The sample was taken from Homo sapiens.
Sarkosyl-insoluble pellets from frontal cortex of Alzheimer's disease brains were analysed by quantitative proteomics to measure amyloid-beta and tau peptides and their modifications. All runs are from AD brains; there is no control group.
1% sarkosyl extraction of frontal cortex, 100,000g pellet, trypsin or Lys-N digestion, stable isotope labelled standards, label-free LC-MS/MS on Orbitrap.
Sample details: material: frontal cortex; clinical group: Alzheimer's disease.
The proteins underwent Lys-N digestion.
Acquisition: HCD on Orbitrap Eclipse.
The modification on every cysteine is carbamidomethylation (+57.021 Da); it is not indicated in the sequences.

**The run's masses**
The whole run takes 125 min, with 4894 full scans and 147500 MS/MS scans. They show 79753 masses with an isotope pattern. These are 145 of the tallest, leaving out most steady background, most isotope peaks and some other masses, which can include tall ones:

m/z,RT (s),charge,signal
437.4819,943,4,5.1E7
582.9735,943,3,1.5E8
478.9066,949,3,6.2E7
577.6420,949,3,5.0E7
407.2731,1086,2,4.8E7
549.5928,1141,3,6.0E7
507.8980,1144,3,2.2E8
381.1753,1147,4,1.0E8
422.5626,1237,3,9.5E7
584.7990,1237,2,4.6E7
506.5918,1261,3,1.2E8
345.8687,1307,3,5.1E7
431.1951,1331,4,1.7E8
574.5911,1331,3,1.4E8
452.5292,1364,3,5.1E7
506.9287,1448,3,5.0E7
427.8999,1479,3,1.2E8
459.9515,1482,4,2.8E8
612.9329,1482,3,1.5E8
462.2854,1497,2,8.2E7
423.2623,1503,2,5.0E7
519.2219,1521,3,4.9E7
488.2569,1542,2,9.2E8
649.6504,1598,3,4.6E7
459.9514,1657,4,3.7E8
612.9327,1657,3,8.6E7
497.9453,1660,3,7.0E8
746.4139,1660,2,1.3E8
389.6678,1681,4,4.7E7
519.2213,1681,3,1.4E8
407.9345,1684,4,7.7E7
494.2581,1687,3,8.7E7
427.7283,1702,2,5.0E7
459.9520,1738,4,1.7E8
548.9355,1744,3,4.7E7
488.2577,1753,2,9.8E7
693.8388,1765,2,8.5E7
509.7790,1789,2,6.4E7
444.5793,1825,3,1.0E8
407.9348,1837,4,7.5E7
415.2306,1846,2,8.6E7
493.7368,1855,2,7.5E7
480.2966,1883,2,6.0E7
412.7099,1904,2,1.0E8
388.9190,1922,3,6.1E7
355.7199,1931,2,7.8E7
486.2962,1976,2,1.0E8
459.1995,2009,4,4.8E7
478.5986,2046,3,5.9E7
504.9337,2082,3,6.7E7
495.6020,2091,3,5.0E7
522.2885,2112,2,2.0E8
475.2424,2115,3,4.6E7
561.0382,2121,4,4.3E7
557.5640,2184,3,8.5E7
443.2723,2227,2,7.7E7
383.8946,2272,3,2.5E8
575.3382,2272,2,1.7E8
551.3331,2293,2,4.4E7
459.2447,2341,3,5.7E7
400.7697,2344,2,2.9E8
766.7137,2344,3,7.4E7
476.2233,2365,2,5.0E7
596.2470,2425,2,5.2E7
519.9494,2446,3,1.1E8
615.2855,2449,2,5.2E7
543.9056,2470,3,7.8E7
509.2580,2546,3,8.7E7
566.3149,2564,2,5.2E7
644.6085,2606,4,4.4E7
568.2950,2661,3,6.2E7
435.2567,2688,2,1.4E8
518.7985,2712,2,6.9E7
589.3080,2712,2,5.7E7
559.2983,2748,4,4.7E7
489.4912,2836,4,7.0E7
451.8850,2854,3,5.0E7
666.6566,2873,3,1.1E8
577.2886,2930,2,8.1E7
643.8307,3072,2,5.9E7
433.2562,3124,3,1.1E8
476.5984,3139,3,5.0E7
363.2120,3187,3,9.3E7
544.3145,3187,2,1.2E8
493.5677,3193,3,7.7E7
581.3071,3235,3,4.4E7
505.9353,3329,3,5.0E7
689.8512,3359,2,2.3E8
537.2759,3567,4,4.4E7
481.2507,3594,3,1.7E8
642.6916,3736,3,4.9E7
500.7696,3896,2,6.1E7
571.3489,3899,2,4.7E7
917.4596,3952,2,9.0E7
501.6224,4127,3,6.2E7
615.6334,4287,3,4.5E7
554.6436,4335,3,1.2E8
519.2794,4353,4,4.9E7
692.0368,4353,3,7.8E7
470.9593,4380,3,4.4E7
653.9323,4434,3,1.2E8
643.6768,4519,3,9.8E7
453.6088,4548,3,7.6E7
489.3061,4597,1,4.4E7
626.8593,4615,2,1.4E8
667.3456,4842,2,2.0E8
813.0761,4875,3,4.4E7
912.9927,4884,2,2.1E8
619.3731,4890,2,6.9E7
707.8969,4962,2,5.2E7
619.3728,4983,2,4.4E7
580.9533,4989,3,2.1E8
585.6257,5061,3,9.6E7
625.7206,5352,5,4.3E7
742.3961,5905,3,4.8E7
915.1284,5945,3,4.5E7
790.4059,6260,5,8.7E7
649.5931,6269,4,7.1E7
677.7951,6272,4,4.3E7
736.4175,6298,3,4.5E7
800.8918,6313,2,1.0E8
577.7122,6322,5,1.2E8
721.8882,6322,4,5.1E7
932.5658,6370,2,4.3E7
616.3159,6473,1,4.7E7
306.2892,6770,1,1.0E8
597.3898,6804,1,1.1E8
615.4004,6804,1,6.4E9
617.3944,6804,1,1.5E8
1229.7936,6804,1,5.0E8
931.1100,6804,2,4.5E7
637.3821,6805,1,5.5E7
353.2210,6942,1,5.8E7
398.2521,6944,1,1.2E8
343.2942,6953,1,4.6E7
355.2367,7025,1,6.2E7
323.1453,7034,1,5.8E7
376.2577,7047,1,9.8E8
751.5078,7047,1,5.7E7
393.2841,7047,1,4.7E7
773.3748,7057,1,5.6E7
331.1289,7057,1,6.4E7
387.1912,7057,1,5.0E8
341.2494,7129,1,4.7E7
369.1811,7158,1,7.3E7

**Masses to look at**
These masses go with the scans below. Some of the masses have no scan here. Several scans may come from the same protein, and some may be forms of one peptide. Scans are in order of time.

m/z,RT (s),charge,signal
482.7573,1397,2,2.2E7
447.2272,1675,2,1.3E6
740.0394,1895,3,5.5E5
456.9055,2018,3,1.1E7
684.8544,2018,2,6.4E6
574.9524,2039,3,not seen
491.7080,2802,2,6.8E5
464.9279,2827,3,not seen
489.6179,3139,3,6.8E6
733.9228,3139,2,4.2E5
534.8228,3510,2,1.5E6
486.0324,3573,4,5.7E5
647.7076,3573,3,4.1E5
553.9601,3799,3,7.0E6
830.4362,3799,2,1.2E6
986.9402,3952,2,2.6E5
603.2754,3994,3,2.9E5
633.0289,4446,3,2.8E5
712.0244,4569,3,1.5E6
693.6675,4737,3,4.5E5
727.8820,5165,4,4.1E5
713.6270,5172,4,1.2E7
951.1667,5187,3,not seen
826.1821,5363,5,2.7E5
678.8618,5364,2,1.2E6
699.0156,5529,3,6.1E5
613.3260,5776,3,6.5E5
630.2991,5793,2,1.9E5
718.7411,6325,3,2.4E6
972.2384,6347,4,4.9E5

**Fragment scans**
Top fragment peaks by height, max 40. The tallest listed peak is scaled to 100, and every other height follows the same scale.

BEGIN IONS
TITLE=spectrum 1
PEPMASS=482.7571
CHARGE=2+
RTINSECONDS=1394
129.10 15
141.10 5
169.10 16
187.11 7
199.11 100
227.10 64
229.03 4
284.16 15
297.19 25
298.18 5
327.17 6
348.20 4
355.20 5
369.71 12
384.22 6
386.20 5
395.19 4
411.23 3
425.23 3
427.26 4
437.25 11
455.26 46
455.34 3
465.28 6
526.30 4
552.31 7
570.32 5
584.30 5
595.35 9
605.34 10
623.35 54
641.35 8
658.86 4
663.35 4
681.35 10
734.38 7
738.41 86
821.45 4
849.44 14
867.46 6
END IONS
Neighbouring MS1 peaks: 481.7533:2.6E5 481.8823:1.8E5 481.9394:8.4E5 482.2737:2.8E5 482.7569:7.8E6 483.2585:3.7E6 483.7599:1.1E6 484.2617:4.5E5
Leading candidate: PEPAKSAPAP
Probability: 99%
Alternatives: nothing close
From: Histone H2B type 1-J (H2BC11, P06899) (or a close relative)
Fragment ions:
ion	m/z
a2	199.11
y8	738.41
b2	227.10
y7-H2O	623.35
PAKSA internal	455.26
PAK internal	297.19
y2-H2O	169.10
y3	284.16
b9	849.44
y8++	369.71
b7	681.35
y7	641.35
y6-H2O	552.31
y2	187.11
SAPA internal	327.17
y9	867.46
PAKS internal	384.22
y6	570.32
y4	355.20
b4	395.19
b7-H2O	663.35
a9	821.45
b9++	425.23

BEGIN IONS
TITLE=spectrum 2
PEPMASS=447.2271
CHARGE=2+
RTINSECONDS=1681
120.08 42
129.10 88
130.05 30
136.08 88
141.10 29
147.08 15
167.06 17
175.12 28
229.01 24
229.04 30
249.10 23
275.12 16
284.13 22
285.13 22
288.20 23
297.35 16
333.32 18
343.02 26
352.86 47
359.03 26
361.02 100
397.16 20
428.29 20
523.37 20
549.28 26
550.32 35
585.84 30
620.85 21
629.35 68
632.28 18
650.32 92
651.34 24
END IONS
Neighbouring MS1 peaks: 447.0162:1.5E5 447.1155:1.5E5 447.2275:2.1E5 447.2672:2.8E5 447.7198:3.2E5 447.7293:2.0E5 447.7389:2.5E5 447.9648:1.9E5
Leading candidate: no confident match

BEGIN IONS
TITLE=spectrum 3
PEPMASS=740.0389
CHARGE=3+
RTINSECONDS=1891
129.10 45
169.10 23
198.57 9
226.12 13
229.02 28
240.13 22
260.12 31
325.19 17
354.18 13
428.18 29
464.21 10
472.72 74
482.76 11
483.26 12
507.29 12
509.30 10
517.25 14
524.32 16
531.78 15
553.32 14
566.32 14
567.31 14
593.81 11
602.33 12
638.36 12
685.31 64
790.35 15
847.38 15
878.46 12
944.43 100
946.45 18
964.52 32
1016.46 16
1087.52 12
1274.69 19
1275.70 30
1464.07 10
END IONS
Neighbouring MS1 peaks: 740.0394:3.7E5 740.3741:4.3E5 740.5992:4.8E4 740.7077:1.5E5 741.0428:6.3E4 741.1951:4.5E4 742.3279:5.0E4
Leading candidate: KAPVQPQQSPAAAPGGTDEKPSG
Probability: 90%
Alternatives: nothing close
From: 26S proteasome non-ATPase regulatory subunit 2 (PSMD2, Q13200)
Fragment ions:
ion	m/z
y10	944.43
y10++	472.72
b9	964.52
y3	260.12
b13 13C	1275.70
PGGTD internal	428.18
AP internal	169.10
PAA internal	240.13
b13	1274.69
PVQ internal	325.19
b5	524.32
y8	790.35
y9	847.38
y5	517.25
QP internal	226.12
QPQ internal	354.18
b12++	602.33
b5-NH3	507.29
b9++ 13C	483.26
b12-NH3++	593.81
b9++	482.76

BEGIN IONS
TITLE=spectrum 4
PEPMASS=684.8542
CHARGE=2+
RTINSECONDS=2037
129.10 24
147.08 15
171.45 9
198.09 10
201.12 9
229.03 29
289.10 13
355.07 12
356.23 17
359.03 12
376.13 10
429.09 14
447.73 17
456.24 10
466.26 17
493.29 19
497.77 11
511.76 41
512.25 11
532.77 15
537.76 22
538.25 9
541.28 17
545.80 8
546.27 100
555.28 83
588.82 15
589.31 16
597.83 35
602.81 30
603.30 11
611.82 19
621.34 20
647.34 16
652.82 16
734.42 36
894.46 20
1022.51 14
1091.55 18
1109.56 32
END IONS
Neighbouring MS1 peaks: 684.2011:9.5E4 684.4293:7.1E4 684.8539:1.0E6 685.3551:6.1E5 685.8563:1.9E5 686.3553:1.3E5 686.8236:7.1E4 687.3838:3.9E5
Leading candidate: KGAVHQLCQSLAG
Probability: 99%
Alternatives: nothing close
From: Dihydropteridine reductase (QDPR, P09417)
Fragment ions:
ion	m/z
b10-H2O++	546.27
b10++	555.28
b9++	511.76
b7	734.42
b10	1109.56
b11-H2O++	602.81
b8	894.46
b6	621.34
b11++	611.82
b5	493.29
b10-H2O	1091.55
b4	356.23
b8++	447.73
b12++	647.34
y2	147.08
b9	1022.51
CQ internal	289.10
b11-NH3++	603.30
SL internal	201.12

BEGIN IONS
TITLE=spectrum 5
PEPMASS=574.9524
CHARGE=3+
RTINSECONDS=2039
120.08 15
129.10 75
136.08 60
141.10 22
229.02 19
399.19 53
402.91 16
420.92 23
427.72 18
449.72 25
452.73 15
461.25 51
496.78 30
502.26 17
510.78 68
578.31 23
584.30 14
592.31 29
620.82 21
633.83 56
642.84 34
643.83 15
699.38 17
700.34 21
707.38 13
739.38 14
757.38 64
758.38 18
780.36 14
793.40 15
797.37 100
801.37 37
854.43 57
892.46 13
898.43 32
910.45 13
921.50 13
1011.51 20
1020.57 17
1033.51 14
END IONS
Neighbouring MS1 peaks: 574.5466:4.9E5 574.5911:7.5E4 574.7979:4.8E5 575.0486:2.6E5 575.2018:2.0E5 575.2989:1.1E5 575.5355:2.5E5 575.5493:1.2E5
Leading candidate: unassigned

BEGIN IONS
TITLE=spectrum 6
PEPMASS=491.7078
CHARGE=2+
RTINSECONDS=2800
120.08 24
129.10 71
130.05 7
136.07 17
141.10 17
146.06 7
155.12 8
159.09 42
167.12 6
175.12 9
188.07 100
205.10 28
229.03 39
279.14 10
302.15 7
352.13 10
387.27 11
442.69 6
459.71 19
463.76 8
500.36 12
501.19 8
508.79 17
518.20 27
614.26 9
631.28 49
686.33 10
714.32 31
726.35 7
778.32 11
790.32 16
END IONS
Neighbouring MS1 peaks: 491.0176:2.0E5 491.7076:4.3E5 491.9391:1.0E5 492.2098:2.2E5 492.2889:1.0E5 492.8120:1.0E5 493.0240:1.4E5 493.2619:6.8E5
Leading candidate: KNCDLM(+15.99)W
Probability: 99%
Alternatives: nothing close
From: Dihydropteridine reductase (QDPR, P09417)
Fragment ions:
ion	m/z
b5	631.28
Imm-W	159.09
b6-CH4SO	714.32
y1	205.10
b4	518.20
p-CH4SO++	459.71
y6-CH4SO	790.32
b6	778.32
y2	352.13
b5-NH3	614.26

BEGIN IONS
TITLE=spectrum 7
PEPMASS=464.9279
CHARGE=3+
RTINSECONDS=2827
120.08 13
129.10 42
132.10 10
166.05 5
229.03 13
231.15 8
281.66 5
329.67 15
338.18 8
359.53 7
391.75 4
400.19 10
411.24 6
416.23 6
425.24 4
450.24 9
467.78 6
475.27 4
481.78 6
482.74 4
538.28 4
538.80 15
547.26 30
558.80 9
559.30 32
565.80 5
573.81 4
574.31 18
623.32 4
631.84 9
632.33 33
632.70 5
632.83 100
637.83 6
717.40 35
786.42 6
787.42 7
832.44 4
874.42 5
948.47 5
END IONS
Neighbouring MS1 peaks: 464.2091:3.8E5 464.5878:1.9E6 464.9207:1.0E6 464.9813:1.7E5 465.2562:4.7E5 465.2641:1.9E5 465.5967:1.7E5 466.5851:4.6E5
Leading candidate: KFIHVSHLNANI
Probability: 99%
Alternatives: nothing close
From: NADH dehydrogenase [ubiquinone] 1 alpha subcomplex subunit 9, mitochondrial (NDUFA9, Q16795)
Fragment ions:
ion	m/z
y11++	632.83
y10++	559.30
b10++	574.31
b9++	538.80
Imm-F	120.08
y1	132.10
b8++	481.78
b7-H2O++	416.23
b10-NH3++	565.80
b7++	425.24
b7-NH3	832.44

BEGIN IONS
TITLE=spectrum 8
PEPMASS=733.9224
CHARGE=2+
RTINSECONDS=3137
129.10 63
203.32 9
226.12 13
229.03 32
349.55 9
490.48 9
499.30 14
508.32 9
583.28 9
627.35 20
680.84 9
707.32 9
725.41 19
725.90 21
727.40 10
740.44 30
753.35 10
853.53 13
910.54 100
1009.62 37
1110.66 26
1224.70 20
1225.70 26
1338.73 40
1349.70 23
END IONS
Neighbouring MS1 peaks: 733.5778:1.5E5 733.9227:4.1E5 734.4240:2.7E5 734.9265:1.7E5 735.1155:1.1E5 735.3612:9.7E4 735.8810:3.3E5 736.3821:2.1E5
Leading candidate: KNNTVGLIQLNRP
Probability: 99%
Alternatives: nothing close
From: Enoyl-CoA hydratase, mitochondrial (ECHS1, P30084)
Fragment ions:
ion	m/z
y8	910.54
y12	1338.73
y9	1009.62
y6	740.44
y11 13C	1225.70
y10	1110.66
p-NH3++ 13C	725.90
y5	627.35
y11	1224.70
p-NH3++	725.41
y4	499.30
b2-NH3	226.12
y7	853.53
b7	727.40

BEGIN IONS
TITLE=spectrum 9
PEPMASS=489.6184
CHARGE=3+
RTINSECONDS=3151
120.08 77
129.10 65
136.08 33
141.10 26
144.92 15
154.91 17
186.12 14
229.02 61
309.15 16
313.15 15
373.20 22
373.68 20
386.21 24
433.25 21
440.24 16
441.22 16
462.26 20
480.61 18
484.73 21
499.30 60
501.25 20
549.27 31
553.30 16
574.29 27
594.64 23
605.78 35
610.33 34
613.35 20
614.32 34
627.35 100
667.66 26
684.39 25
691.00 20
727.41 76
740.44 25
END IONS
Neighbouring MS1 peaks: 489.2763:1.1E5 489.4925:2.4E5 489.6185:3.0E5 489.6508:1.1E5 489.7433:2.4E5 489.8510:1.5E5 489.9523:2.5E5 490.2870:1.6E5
Same neutral mass as scan 8, in a different charge state and at about the same time. The peaks in common include scan 8's b7, y4, y5 and y6.
Leading candidate: KNNTVGLIQLNRP
Probability: 90%
Alternatives: nothing close
From: Enoyl-CoA hydratase, mitochondrial (ECHS1, P30084)
Fragment ions:
ion	m/z
y5	627.35
b7	727.41
y4	499.30
b6	614.32
y5-NH3	610.33
y6	740.44
y3	386.21

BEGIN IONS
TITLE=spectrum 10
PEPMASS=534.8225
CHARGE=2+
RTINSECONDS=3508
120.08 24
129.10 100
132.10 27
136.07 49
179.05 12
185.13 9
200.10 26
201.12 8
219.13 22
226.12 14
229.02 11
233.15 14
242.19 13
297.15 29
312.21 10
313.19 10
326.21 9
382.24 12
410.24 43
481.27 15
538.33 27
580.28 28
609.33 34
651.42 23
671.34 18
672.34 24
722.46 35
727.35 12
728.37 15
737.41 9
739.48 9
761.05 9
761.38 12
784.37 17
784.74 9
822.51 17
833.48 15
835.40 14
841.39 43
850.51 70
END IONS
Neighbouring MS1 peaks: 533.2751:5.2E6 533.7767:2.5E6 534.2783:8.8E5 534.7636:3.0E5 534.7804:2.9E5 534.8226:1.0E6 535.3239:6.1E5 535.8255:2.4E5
Leading candidate: KIPQAIAQLS
Probability: 99%
Alternatives: nothing close
From: NADH dehydrogenase [ubiquinone] 1 alpha subcomplex subunit 9, mitochondrial (NDUFA9, Q16795)
Fragment ions:
ion	m/z
b8	850.51
IPQA internal	410.24
b7	722.46
PQAIAQ internal	609.33
PQA internal	297.15
b5	538.33
b6	651.42
y2	219.13
a8	822.51
b8-NH3	833.48
PQAIA internal	481.27
b2	242.19
QAI internal	313.19
b6++	326.21
y2-H2O	201.12

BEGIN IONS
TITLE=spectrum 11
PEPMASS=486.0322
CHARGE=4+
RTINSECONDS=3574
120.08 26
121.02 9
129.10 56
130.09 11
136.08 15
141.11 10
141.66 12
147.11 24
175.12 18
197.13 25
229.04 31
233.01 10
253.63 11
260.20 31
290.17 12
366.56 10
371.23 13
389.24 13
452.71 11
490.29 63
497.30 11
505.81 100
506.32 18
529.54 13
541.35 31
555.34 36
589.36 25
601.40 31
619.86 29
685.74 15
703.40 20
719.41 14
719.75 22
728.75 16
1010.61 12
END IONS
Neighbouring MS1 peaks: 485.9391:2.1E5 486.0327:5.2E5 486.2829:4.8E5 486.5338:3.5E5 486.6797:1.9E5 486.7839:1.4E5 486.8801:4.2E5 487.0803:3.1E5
Leading candidate: KQISVRGLAGVENVTELK
Probability: 90%
Alternatives: nothing close
From: Glycogen phosphorylase, muscle form (PYGM, P11217)
Fragment ions:
ion	m/z
b10++	505.81
y4	490.29
y1-H2O	129.10
b11++	555.34
y2	260.20
b12++	619.86
b2-H2O++	120.08
y5	589.36
y1	147.11
y6	703.40
y3-H2O	371.23
y3	389.24
b10	1010.61
y1-NH3	130.09
b10-NH3++	497.30

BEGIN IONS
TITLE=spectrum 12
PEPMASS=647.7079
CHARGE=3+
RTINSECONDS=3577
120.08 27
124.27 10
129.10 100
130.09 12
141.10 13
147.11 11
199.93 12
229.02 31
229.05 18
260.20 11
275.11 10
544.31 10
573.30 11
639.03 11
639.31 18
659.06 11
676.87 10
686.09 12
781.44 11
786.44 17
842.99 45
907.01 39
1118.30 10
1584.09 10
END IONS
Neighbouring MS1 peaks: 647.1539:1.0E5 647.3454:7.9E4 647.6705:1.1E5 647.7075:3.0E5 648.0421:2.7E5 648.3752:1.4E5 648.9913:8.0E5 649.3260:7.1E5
Leading candidate: KQISVRGLAGVENVTELK
Probability: 90%
Alternatives: nothing close
From: Glycogen phosphorylase, muscle form (PYGM, P11217)
Fragment ions:
ion	m/z
y1-H2O	129.10
y16++	842.99
y17++	907.01
b2-H2O++	120.08
y15++	786.44
y1-NH3	130.09
y2	260.20
y1	147.11
b13++	676.87

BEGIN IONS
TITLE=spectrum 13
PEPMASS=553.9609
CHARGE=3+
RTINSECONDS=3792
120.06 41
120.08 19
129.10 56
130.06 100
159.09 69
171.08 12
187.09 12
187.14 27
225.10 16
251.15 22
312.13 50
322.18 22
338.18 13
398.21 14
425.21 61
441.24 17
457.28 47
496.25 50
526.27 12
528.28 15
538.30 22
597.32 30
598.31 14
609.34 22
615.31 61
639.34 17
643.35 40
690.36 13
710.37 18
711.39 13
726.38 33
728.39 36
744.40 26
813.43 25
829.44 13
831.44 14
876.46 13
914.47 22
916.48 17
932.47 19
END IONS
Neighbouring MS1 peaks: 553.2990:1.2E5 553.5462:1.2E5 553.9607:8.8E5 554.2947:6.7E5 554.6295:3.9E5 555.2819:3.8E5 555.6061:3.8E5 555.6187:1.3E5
Leading candidate: KQSIWTSTISSHLAT
Probability: 99%
Alternatives: nothing close
From: Dihydropteridine reductase (QDPR, P09417)
Fragment ions:
ion	m/z
Imm-W	159.09
y6	615.31
ISSH internal	425.21
SSH internal	312.13
b4	457.28
y1	120.06
b5	643.35
y7	728.39
b6-H2O	726.38
b6	744.40
b7-H2O	813.43
HL internal	251.15
b8-H2O	914.47
b5++	322.18
b8	932.47
b2-H2O++	120.08
y7-H2O	710.37
y4	441.24
y9	916.48
SH internal	225.10
y5	528.28
b7	831.44
SHL internal	338.18
y8	829.44

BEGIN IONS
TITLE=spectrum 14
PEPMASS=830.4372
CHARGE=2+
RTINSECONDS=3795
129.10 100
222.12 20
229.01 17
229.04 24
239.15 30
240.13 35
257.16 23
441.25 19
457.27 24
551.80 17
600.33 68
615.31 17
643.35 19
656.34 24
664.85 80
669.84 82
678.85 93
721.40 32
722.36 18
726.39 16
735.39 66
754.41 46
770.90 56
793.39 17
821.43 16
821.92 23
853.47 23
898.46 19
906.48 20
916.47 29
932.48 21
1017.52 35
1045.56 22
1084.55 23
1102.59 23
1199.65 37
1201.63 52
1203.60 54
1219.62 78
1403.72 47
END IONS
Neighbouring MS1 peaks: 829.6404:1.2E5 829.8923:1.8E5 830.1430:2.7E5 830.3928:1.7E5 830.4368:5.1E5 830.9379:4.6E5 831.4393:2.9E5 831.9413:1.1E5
The same neutral mass as scan 13, in a different charge state and at about the same time. Recurring here: that scan's b4, b5, b8, y4, y6 and y9.
Leading candidate: KQSIWTSTISSHLAT
Probability: 99%
Alternatives: nothing close
From: Dihydropteridine reductase (QDPR, P09417)
Fragment ions:
ion	m/z
b12++	678.85
b12-H2O++	669.84
b11	1219.62
b13++	735.39
b14++	770.90
y11	1203.60
b11-H2O	1201.63
y13	1403.72
y10	1017.52
b2-NH3	240.13
b2-H2O	239.15
y9	916.47
b4	457.27
p-NH3++	821.92
b2	257.16
b9	1045.56
b8	932.48
y9-H2O	898.46
b5	643.35
y4	441.25
y6	615.31
p-H2O++	821.43
b6-H2O	726.39
Likely interfering peptide: KGTEAPAVVTEEEDDDEETAPPVIAPRPDHT/4 at m/z 829.64, with y6 722.36, b8 754.41, y7 793.39, b9 853.47, y8 906.48, y11 1199.65

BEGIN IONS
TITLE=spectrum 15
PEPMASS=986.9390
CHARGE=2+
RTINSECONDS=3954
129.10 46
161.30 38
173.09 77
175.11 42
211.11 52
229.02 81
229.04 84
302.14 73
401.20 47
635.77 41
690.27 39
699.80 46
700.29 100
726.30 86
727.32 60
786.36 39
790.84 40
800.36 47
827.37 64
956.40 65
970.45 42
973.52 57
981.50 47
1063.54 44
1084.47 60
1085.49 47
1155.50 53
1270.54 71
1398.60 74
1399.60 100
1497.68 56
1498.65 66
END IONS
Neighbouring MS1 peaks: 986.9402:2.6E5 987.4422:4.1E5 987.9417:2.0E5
Leading candidate: KM(+15.99)TDSFTEQADQVTAEVG
Probability: 90%
Alternatives: nothing close
From: Dihydropteridine reductase (QDPR, P09417)
Fragment ions:
ion	m/z
b12 13C	1399.60
b6	726.30
b12	1398.60
TAE internal	302.14
b11	1270.54
b8	956.40
b7	827.37
b9	1084.47
b10	1155.50
VTAE internal	401.20
b12++	699.80
y2	175.11
b11++	635.77
b14-H2O++	790.84

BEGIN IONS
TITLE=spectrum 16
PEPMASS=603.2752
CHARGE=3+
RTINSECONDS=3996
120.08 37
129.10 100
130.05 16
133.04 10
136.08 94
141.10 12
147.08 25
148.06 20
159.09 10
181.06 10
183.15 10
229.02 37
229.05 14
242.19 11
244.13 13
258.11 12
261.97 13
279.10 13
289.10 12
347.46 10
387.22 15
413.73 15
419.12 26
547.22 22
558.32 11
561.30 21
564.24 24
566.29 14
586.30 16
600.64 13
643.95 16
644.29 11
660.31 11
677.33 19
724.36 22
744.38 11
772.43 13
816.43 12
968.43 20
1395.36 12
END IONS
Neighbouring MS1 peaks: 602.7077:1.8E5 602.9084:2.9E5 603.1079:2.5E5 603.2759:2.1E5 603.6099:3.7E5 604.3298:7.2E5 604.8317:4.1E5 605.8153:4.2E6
Leading candidate: KVFADYEDYIKCQE
Probability: 90%
Alternatives: nothing close
From: Glycogen phosphorylase, muscle form (PYGM, P11217)
Fragment ions:
ion	m/z
Imm-Y	136.08
Imm-F	120.08
y3-NH3	419.12
y4	564.24
y4-NH3	547.22
b6	724.36
b5	561.30
b8	968.43
y1	148.06
y5	677.33
y1-H2O	130.05
DY internal	279.10
y2-H2O	258.11
CQ internal	289.10
IK internal	242.19
Imm-C(cam)	133.04

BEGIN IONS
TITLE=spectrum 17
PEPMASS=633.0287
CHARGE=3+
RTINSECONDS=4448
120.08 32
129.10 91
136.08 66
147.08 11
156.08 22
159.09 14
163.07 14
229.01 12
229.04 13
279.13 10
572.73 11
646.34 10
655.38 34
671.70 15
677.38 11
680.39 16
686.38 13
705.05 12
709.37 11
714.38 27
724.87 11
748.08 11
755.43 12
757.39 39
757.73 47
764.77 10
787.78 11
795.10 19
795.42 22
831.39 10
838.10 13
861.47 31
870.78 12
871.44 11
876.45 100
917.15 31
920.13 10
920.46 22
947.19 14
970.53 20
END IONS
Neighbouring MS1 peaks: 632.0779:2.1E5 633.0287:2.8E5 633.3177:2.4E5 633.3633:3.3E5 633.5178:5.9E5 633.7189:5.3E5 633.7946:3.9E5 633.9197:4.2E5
Leading candidate: KEDLSIKISDLGGGVPLR
Probability: 60%
Alternatives: nothing close
From: [Pyruvate dehydrogenase (acetyl-transferring)] kinase isozyme 3, mitochondrial (PDK3, Q15120), if the peptide is right
Fragment ions:
ion	m/z
y7	655.38
y10	970.53
b6	686.38

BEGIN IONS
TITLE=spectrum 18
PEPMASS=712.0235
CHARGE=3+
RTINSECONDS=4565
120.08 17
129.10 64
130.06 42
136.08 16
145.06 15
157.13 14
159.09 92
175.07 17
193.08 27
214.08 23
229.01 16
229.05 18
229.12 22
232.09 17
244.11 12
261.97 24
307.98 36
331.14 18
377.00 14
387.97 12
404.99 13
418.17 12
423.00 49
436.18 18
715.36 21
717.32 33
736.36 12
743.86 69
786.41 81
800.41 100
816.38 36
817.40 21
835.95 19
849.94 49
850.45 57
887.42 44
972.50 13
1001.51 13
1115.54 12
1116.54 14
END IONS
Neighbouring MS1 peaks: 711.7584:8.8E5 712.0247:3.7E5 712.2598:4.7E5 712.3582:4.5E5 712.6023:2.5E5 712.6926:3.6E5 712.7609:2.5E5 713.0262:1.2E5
Leading candidate: KLEECVRSIQADGLVWGSS
Probability: 90%
Alternatives: nothing close
From: Elongation factor 1-beta (EEF1B2, P24534)
Fragment ions:
ion	m/z
b14++	800.41
Imm-W	159.09
b13++	743.86
b15++ 13C	850.45
b15++	849.94
y2	193.08
b12++	715.36
WGS internal	331.14
y4	436.18
y2-H2O	175.07
y3-H2O	232.09
y4-H2O	418.17

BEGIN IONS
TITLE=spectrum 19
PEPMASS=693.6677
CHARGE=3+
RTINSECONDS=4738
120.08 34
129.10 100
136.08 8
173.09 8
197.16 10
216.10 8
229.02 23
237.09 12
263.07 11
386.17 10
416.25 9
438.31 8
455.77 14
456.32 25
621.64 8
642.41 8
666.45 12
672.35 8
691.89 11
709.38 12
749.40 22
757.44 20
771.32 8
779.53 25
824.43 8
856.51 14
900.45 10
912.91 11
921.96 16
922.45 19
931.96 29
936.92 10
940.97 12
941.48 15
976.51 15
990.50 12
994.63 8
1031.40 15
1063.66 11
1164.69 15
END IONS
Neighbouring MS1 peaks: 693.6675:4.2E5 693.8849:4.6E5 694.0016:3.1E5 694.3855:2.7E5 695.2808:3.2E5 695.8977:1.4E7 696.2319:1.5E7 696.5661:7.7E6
Leading candidate: KSSILLDVKPWDDETDM(+15.99)A
Probability: 90%
Alternatives: nothing close
From: Elongation factor 1-beta (EEF1B2, P24534) (or a close relative)
Fragment ions:
ion	m/z
b13++	749.40
b7	757.44
b16++	921.96
y9-CH4SO	1031.40
b8	856.51
y2	237.09
b10-H2O	1063.66
b12++	691.89
b4	416.25
b6	642.41
y2-CH4SO	173.09

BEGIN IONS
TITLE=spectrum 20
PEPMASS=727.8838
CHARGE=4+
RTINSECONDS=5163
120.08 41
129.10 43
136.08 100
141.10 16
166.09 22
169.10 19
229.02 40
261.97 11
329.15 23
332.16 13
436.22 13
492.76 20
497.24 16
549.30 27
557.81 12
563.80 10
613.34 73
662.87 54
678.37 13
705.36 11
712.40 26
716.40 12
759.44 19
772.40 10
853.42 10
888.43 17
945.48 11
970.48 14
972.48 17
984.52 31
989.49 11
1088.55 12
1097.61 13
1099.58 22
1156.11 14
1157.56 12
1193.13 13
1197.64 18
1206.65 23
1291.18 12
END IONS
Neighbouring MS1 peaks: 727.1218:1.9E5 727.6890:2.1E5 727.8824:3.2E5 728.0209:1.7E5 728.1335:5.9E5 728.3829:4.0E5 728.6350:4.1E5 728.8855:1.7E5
Leading candidate: not identified

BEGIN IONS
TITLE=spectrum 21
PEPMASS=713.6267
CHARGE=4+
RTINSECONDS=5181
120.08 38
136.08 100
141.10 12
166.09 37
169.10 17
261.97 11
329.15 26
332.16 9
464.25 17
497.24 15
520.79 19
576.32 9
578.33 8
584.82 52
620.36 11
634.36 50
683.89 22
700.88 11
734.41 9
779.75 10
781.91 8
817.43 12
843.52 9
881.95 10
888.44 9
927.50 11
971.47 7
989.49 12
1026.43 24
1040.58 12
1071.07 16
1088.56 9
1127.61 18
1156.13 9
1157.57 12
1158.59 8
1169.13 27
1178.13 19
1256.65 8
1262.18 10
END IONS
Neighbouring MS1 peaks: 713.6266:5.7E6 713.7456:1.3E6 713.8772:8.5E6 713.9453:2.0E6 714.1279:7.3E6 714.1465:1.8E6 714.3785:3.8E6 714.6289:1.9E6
Leading candidate: KNRPSSGSLIQVVTTEGRTELTPAYF
Probability: 90%
Alternatives: nothing close
From: Dihydropteridine reductase (QDPR, P09417)
Fragment ions:
ion	m/z
Imm-Y	136.08
b11++	584.82
b12++	634.36
Imm-F	120.08
y1	166.09
b22-H2O++	1169.13
y2	329.15
b13++	683.89
b10++	520.79
b22++	1178.13
b21++	1127.61
b9++	464.25
PA internal	169.10
b20++	1071.07
y4	497.24
PA-CO internal	141.10
b10	1040.58
b9	927.50
b24++	1262.18
PAY internal	332.16
b14++	734.41

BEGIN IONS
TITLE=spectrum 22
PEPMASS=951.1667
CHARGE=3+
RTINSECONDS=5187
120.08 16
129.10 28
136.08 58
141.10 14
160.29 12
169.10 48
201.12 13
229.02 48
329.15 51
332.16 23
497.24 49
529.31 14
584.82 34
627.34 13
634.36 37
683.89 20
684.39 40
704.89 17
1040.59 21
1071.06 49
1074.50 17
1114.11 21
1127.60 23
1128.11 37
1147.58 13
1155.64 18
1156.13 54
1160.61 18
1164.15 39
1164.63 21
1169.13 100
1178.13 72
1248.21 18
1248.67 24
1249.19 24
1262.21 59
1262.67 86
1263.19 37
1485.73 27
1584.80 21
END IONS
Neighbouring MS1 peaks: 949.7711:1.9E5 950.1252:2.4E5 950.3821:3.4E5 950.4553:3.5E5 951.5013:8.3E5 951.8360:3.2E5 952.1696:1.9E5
Same neutral mass as scan 21, in a different charge state and at about the same time. Recurring here: scan 21's b11++, b12++, b13++, b20++, b21++, b22++, y2 and y4.
Leading candidate: KNRPSSGSLIQVVTTEGRTELTPAYF
Probability: 90%
Alternatives: nothing close
From: Dihydropteridine reductase (QDPR, P09417)
Fragment ions:
ion	m/z
b22-H2O++	1169.13
b22++	1178.13
Imm-Y	136.08
y2	329.15
y4	497.24
b20++	1071.06
PA internal	169.10
b12++	634.36
b21++ 13C	1128.11
b11++	584.82
y13	1485.73
PAY internal	332.16
b21++	1127.60
b10	1040.59
y14	1584.80
b13++	683.89
Imm-F	120.08
PA-CO internal	141.10
SL internal	201.12

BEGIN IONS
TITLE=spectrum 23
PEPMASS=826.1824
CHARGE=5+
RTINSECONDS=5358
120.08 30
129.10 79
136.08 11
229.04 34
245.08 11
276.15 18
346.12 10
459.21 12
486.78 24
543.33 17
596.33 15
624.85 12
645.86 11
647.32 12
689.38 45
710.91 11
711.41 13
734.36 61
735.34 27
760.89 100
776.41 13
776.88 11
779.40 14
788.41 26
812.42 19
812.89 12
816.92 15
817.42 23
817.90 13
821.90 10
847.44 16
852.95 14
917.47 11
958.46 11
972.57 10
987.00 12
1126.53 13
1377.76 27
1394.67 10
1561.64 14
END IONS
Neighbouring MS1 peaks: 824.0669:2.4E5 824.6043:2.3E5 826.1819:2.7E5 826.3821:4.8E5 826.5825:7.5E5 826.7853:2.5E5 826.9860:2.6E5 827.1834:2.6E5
Leading candidate: KRFEIINAIYEPTEEECEWKPDEEDEISEELKE
Probability: 90%
Alternatives: nothing close
From: Nucleosome assembly protein 1-like 1 (NAP1L1, P55209)
Fragment ions:
ion	m/z
y6	734.36
b11++	689.38
Imm-F	120.08
b11	1377.76
b8++	486.78
y2	276.15
b9++	543.33
y7	847.44
b14++	852.95
b18++	1126.53
y5	647.32
EISE internal	459.21
b10++	624.85
b15++	917.47
Imm-Y	136.08
y8-H2O	958.46
b8	972.57
SEE internal	346.12

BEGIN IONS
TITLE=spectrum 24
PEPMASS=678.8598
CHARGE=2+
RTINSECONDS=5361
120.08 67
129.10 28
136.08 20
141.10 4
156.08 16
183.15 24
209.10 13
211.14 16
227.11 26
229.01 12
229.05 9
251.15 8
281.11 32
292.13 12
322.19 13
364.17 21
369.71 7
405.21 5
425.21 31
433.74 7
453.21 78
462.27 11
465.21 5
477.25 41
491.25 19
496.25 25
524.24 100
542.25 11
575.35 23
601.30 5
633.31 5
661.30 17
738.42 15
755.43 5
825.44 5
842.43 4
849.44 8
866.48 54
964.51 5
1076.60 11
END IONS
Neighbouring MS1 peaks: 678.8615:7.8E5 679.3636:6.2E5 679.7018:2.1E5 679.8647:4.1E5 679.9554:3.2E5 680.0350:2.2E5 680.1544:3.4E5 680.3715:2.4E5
Leading candidate: KYAVLYQPLFD
Probability: 99%
Alternatives: nothing close
From: Nucleosome assembly protein 1-like 1 (NAP1L1, P55209)
Fragment ions:
ion	m/z
Imm-F	120.08
b7	866.48
y2	281.11
b5	575.35
Imm-Y	136.08
y4	491.25
b6	738.42
b9	1076.60
b4	462.27
b7-NH3	849.44
b7++	433.74
b6++	369.71
LYQ internal	405.21
y5-H2O	601.30

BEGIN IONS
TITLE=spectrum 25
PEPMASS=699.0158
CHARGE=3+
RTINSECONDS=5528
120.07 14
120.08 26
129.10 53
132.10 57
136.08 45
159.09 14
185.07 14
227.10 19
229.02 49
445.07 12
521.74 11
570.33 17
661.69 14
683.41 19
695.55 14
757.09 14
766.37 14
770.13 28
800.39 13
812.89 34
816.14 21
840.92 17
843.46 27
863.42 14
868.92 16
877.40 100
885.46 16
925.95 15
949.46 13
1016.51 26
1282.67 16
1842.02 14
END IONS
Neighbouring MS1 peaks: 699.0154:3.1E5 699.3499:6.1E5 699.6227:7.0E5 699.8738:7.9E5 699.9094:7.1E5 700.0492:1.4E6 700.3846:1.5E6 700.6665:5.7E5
Leading candidate: KNVDLLSDMVQEHDEPIL
Probability: 90%
Alternatives: nothing close
From: Nucleosome assembly protein 1-like 1 (NAP1L1, P55209)
Fragment ions:
ion	m/z
b15++	877.40
y1	132.10
b14++	812.89
b9	1016.51
b6	683.41
b5	570.33
b8	885.46
y15-NH3++	868.92
b16++	925.95

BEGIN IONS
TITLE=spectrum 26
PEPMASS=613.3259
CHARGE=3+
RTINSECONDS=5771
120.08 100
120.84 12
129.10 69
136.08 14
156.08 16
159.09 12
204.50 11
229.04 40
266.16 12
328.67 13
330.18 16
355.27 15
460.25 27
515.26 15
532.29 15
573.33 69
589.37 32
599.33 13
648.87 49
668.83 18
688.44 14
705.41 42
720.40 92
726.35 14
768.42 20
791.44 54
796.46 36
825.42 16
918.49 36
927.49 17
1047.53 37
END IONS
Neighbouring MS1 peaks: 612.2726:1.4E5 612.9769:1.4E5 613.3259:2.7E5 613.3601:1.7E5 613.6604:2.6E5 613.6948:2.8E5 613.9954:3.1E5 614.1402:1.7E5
Leading candidate: KLLSFVDDEAFIRDVA
Probability: 99%
Alternatives: nothing close
From: Glycogen phosphorylase, muscle form (PYGM, P11217)
Fragment ions:
ion	m/z
Imm-F	120.08
y6	720.40
y5	573.33
y7	791.44
b9	1047.53
b8	918.49
b5	589.37
y4	460.25
b14++	825.42
b9-H2O++	515.26
FIRD internal	532.29
b3	355.27
b6	688.44

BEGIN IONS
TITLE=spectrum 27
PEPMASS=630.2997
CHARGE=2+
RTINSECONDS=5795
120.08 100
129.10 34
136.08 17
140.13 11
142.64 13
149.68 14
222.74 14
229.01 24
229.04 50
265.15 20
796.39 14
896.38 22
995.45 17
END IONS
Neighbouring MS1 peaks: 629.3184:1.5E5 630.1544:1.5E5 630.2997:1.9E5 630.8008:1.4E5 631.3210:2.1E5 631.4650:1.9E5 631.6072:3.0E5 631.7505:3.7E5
Leading candidate: KNFDFEDVFV
Probability: 60%
Alternatives: nothing close
From: NADH dehydrogenase [ubiquinone] 1 alpha subcomplex subunit 9, mitochondrial (NDUFA9, Q16795), if the peptide is right
Fragment ions:
ion	m/z
Imm-F	120.08
b7	896.38
y2	265.15
b8	995.45

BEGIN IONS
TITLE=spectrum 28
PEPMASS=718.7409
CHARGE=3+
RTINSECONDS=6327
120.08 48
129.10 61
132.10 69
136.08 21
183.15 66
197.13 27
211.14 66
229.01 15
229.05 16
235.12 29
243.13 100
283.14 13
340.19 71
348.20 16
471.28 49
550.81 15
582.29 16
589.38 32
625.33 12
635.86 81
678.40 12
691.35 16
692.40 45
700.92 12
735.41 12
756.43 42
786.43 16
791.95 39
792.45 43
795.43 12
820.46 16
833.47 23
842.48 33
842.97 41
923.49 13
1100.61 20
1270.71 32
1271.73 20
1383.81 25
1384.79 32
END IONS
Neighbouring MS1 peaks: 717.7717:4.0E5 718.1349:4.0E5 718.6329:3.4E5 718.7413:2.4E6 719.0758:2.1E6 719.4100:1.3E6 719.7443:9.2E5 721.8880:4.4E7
Leading candidate: KLPHLPGLEDLGIQATPLEL
Probability: 90%
Alternatives: nothing close
From: NADH dehydrogenase [ubiquinone] 1 alpha subcomplex subunit 9, mitochondrial (NDUFA9, Q16795)
Fragment ions:
ion	m/z
y2-H2O	243.13
b12++	635.86
PLE internal	340.19
y1	132.10
LP-CO internal	183.15
LP internal	211.14
y4	471.28
b13++	692.40
b15++ 13C	792.45
b14++	756.43
b16++ 13C	842.97
b15++	791.95
b16++	842.48
b5	589.38
b12	1270.71
PH internal	235.12
b13	1383.81
b16-H2O++	833.47
b10	1100.61
LPH internal	348.20
b10++	550.81

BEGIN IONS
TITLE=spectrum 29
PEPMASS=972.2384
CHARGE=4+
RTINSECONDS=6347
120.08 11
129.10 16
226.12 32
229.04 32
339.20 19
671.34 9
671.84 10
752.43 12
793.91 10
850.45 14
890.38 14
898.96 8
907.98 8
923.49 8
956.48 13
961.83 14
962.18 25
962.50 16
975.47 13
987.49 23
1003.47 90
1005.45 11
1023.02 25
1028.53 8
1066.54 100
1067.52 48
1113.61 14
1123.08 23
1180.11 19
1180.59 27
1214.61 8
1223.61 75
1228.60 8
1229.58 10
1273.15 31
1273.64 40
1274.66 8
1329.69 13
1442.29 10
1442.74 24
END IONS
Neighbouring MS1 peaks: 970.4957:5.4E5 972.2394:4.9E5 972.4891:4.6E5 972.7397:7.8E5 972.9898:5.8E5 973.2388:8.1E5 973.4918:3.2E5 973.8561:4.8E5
Leading candidate: KEGTDSSQGIPQLVSNISACQVIAEAVRTTLGPRGMD
Probability: 90%
Alternatives: nothing close
From: T-complex protein 1 subunit eta (CCT7, Q99832)
Fragment ions:
ion	m/z
y20++	1066.54
b10	1003.47
y23++	1223.61
PQ internal	226.12
y24++	1273.15
y19++	1023.02
y18++	987.49
y21++	1123.08
y22++	1180.11
IPQ internal	339.20
y27+++	961.83
b9	890.38
a10	975.47
y25++	1329.69
y15++	793.91
b13++ 13C	671.84
b13++	671.34
y17-NH3++	898.96
y23-H2O++	1214.61
b12	1228.60

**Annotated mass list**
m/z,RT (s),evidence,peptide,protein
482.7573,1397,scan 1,PEPAKSAPAP,H2BC11 (or a close relative)
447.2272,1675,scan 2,unknown,-
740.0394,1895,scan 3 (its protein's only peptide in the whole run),KAPVQPQQSPAAAPGGTDEKPSG,PSMD2 (rests on one peptide)
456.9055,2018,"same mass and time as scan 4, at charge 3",KGAVHQLCQSLAG,QDPR
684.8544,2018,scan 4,KGAVHQLCQSLAG,QDPR
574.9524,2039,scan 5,unknown,-
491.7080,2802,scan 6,KNCDLM(+15.99)W,QDPR
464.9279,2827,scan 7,KFIHVSHLNANI,NDUFA9
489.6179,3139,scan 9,KNNTVGLIQLNRP,ECHS1
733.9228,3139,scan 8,KNNTVGLIQLNRP,ECHS1
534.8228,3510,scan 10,KIPQAIAQLS,NDUFA9
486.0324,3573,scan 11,KQISVRGLAGVENVTELK,PYGM
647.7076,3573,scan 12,KQISVRGLAGVENVTELK,PYGM
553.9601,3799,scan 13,KQSIWTSTISSHLAT,QDPR
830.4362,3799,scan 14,KQSIWTSTISSHLAT,QDPR
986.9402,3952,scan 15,KM(+15.99)TDSFTEQADQVTAEVG,QDPR
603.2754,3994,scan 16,KVFADYEDYIKCQE,PYGM
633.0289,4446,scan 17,KEDLSIKISDLGGGVPLR (uncertain),"PDK3, if the peptide is right"
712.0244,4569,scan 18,KLEECVRSIQADGLVWGSS,EEF1B2
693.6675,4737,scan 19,KSSILLDVKPWDDETDM(+15.99)A,EEF1B2 (or a close relative)
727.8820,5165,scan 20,unknown,-
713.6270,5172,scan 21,KNRPSSGSLIQVVTTEGRTELTPAYF,QDPR
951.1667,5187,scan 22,KNRPSSGSLIQVVTTEGRTELTPAYF,QDPR
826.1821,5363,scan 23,KRFEIINAIYEPTEEECEWKPDEEDEISEELKE,NAP1L1
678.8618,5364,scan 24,KYAVLYQPLFD,NAP1L1
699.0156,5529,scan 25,KNVDLLSDMVQEHDEPIL,NAP1L1
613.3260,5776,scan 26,KLLSFVDDEAFIRDVA,PYGM
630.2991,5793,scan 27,KNFDFEDVFV (uncertain),"NDUFA9, if the peptide is right"
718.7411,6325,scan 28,KLPHLPGLEDLGIQATPLEL,NDUFA9
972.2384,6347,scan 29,KEGTDSSQGIPQLVSNISACQVIAEAVRTTLGPRGMD,CCT7

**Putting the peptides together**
- Scans 4, 6, 13, 14, 15, 21 and 22: 5 peptides of Dihydropteridine reductase (QDPR, P09417). These scans cover residues 55-72, 102-123, 154-166 and 219-244 of its 244 residues.
- Scans 7, 10 and 28: 3 peptides of NADH dehydrogenase [ubiquinone] 1 alpha subcomplex subunit 9, mitochondrial (NDUFA9, Q16795). These scans cover residues 147-156, 163-174 and 328-347 of its 377 residues. Scan 27 may belong here too.
- Scans 11, 12, 16 and 26: 3 peptides of Glycogen phosphorylase, muscle form (PYGM, P11217). These scans cover residues 12-29, 521-536 and 773-786 of its 842 residues.
- Scans 18 and 19: 2 peptides of Elongation factor 1-beta (EEF1B2, P24534). These scans cover residues 139-175 of its 225 residues. 1 of the peptides could also come from a close relative.
- Scans 23, 24 and 25: 3 peptides of Nucleosome assembly protein 1-like 1 (NAP1L1, P55209). These scans cover residues 105-148 and 176-193 of its 391 residues.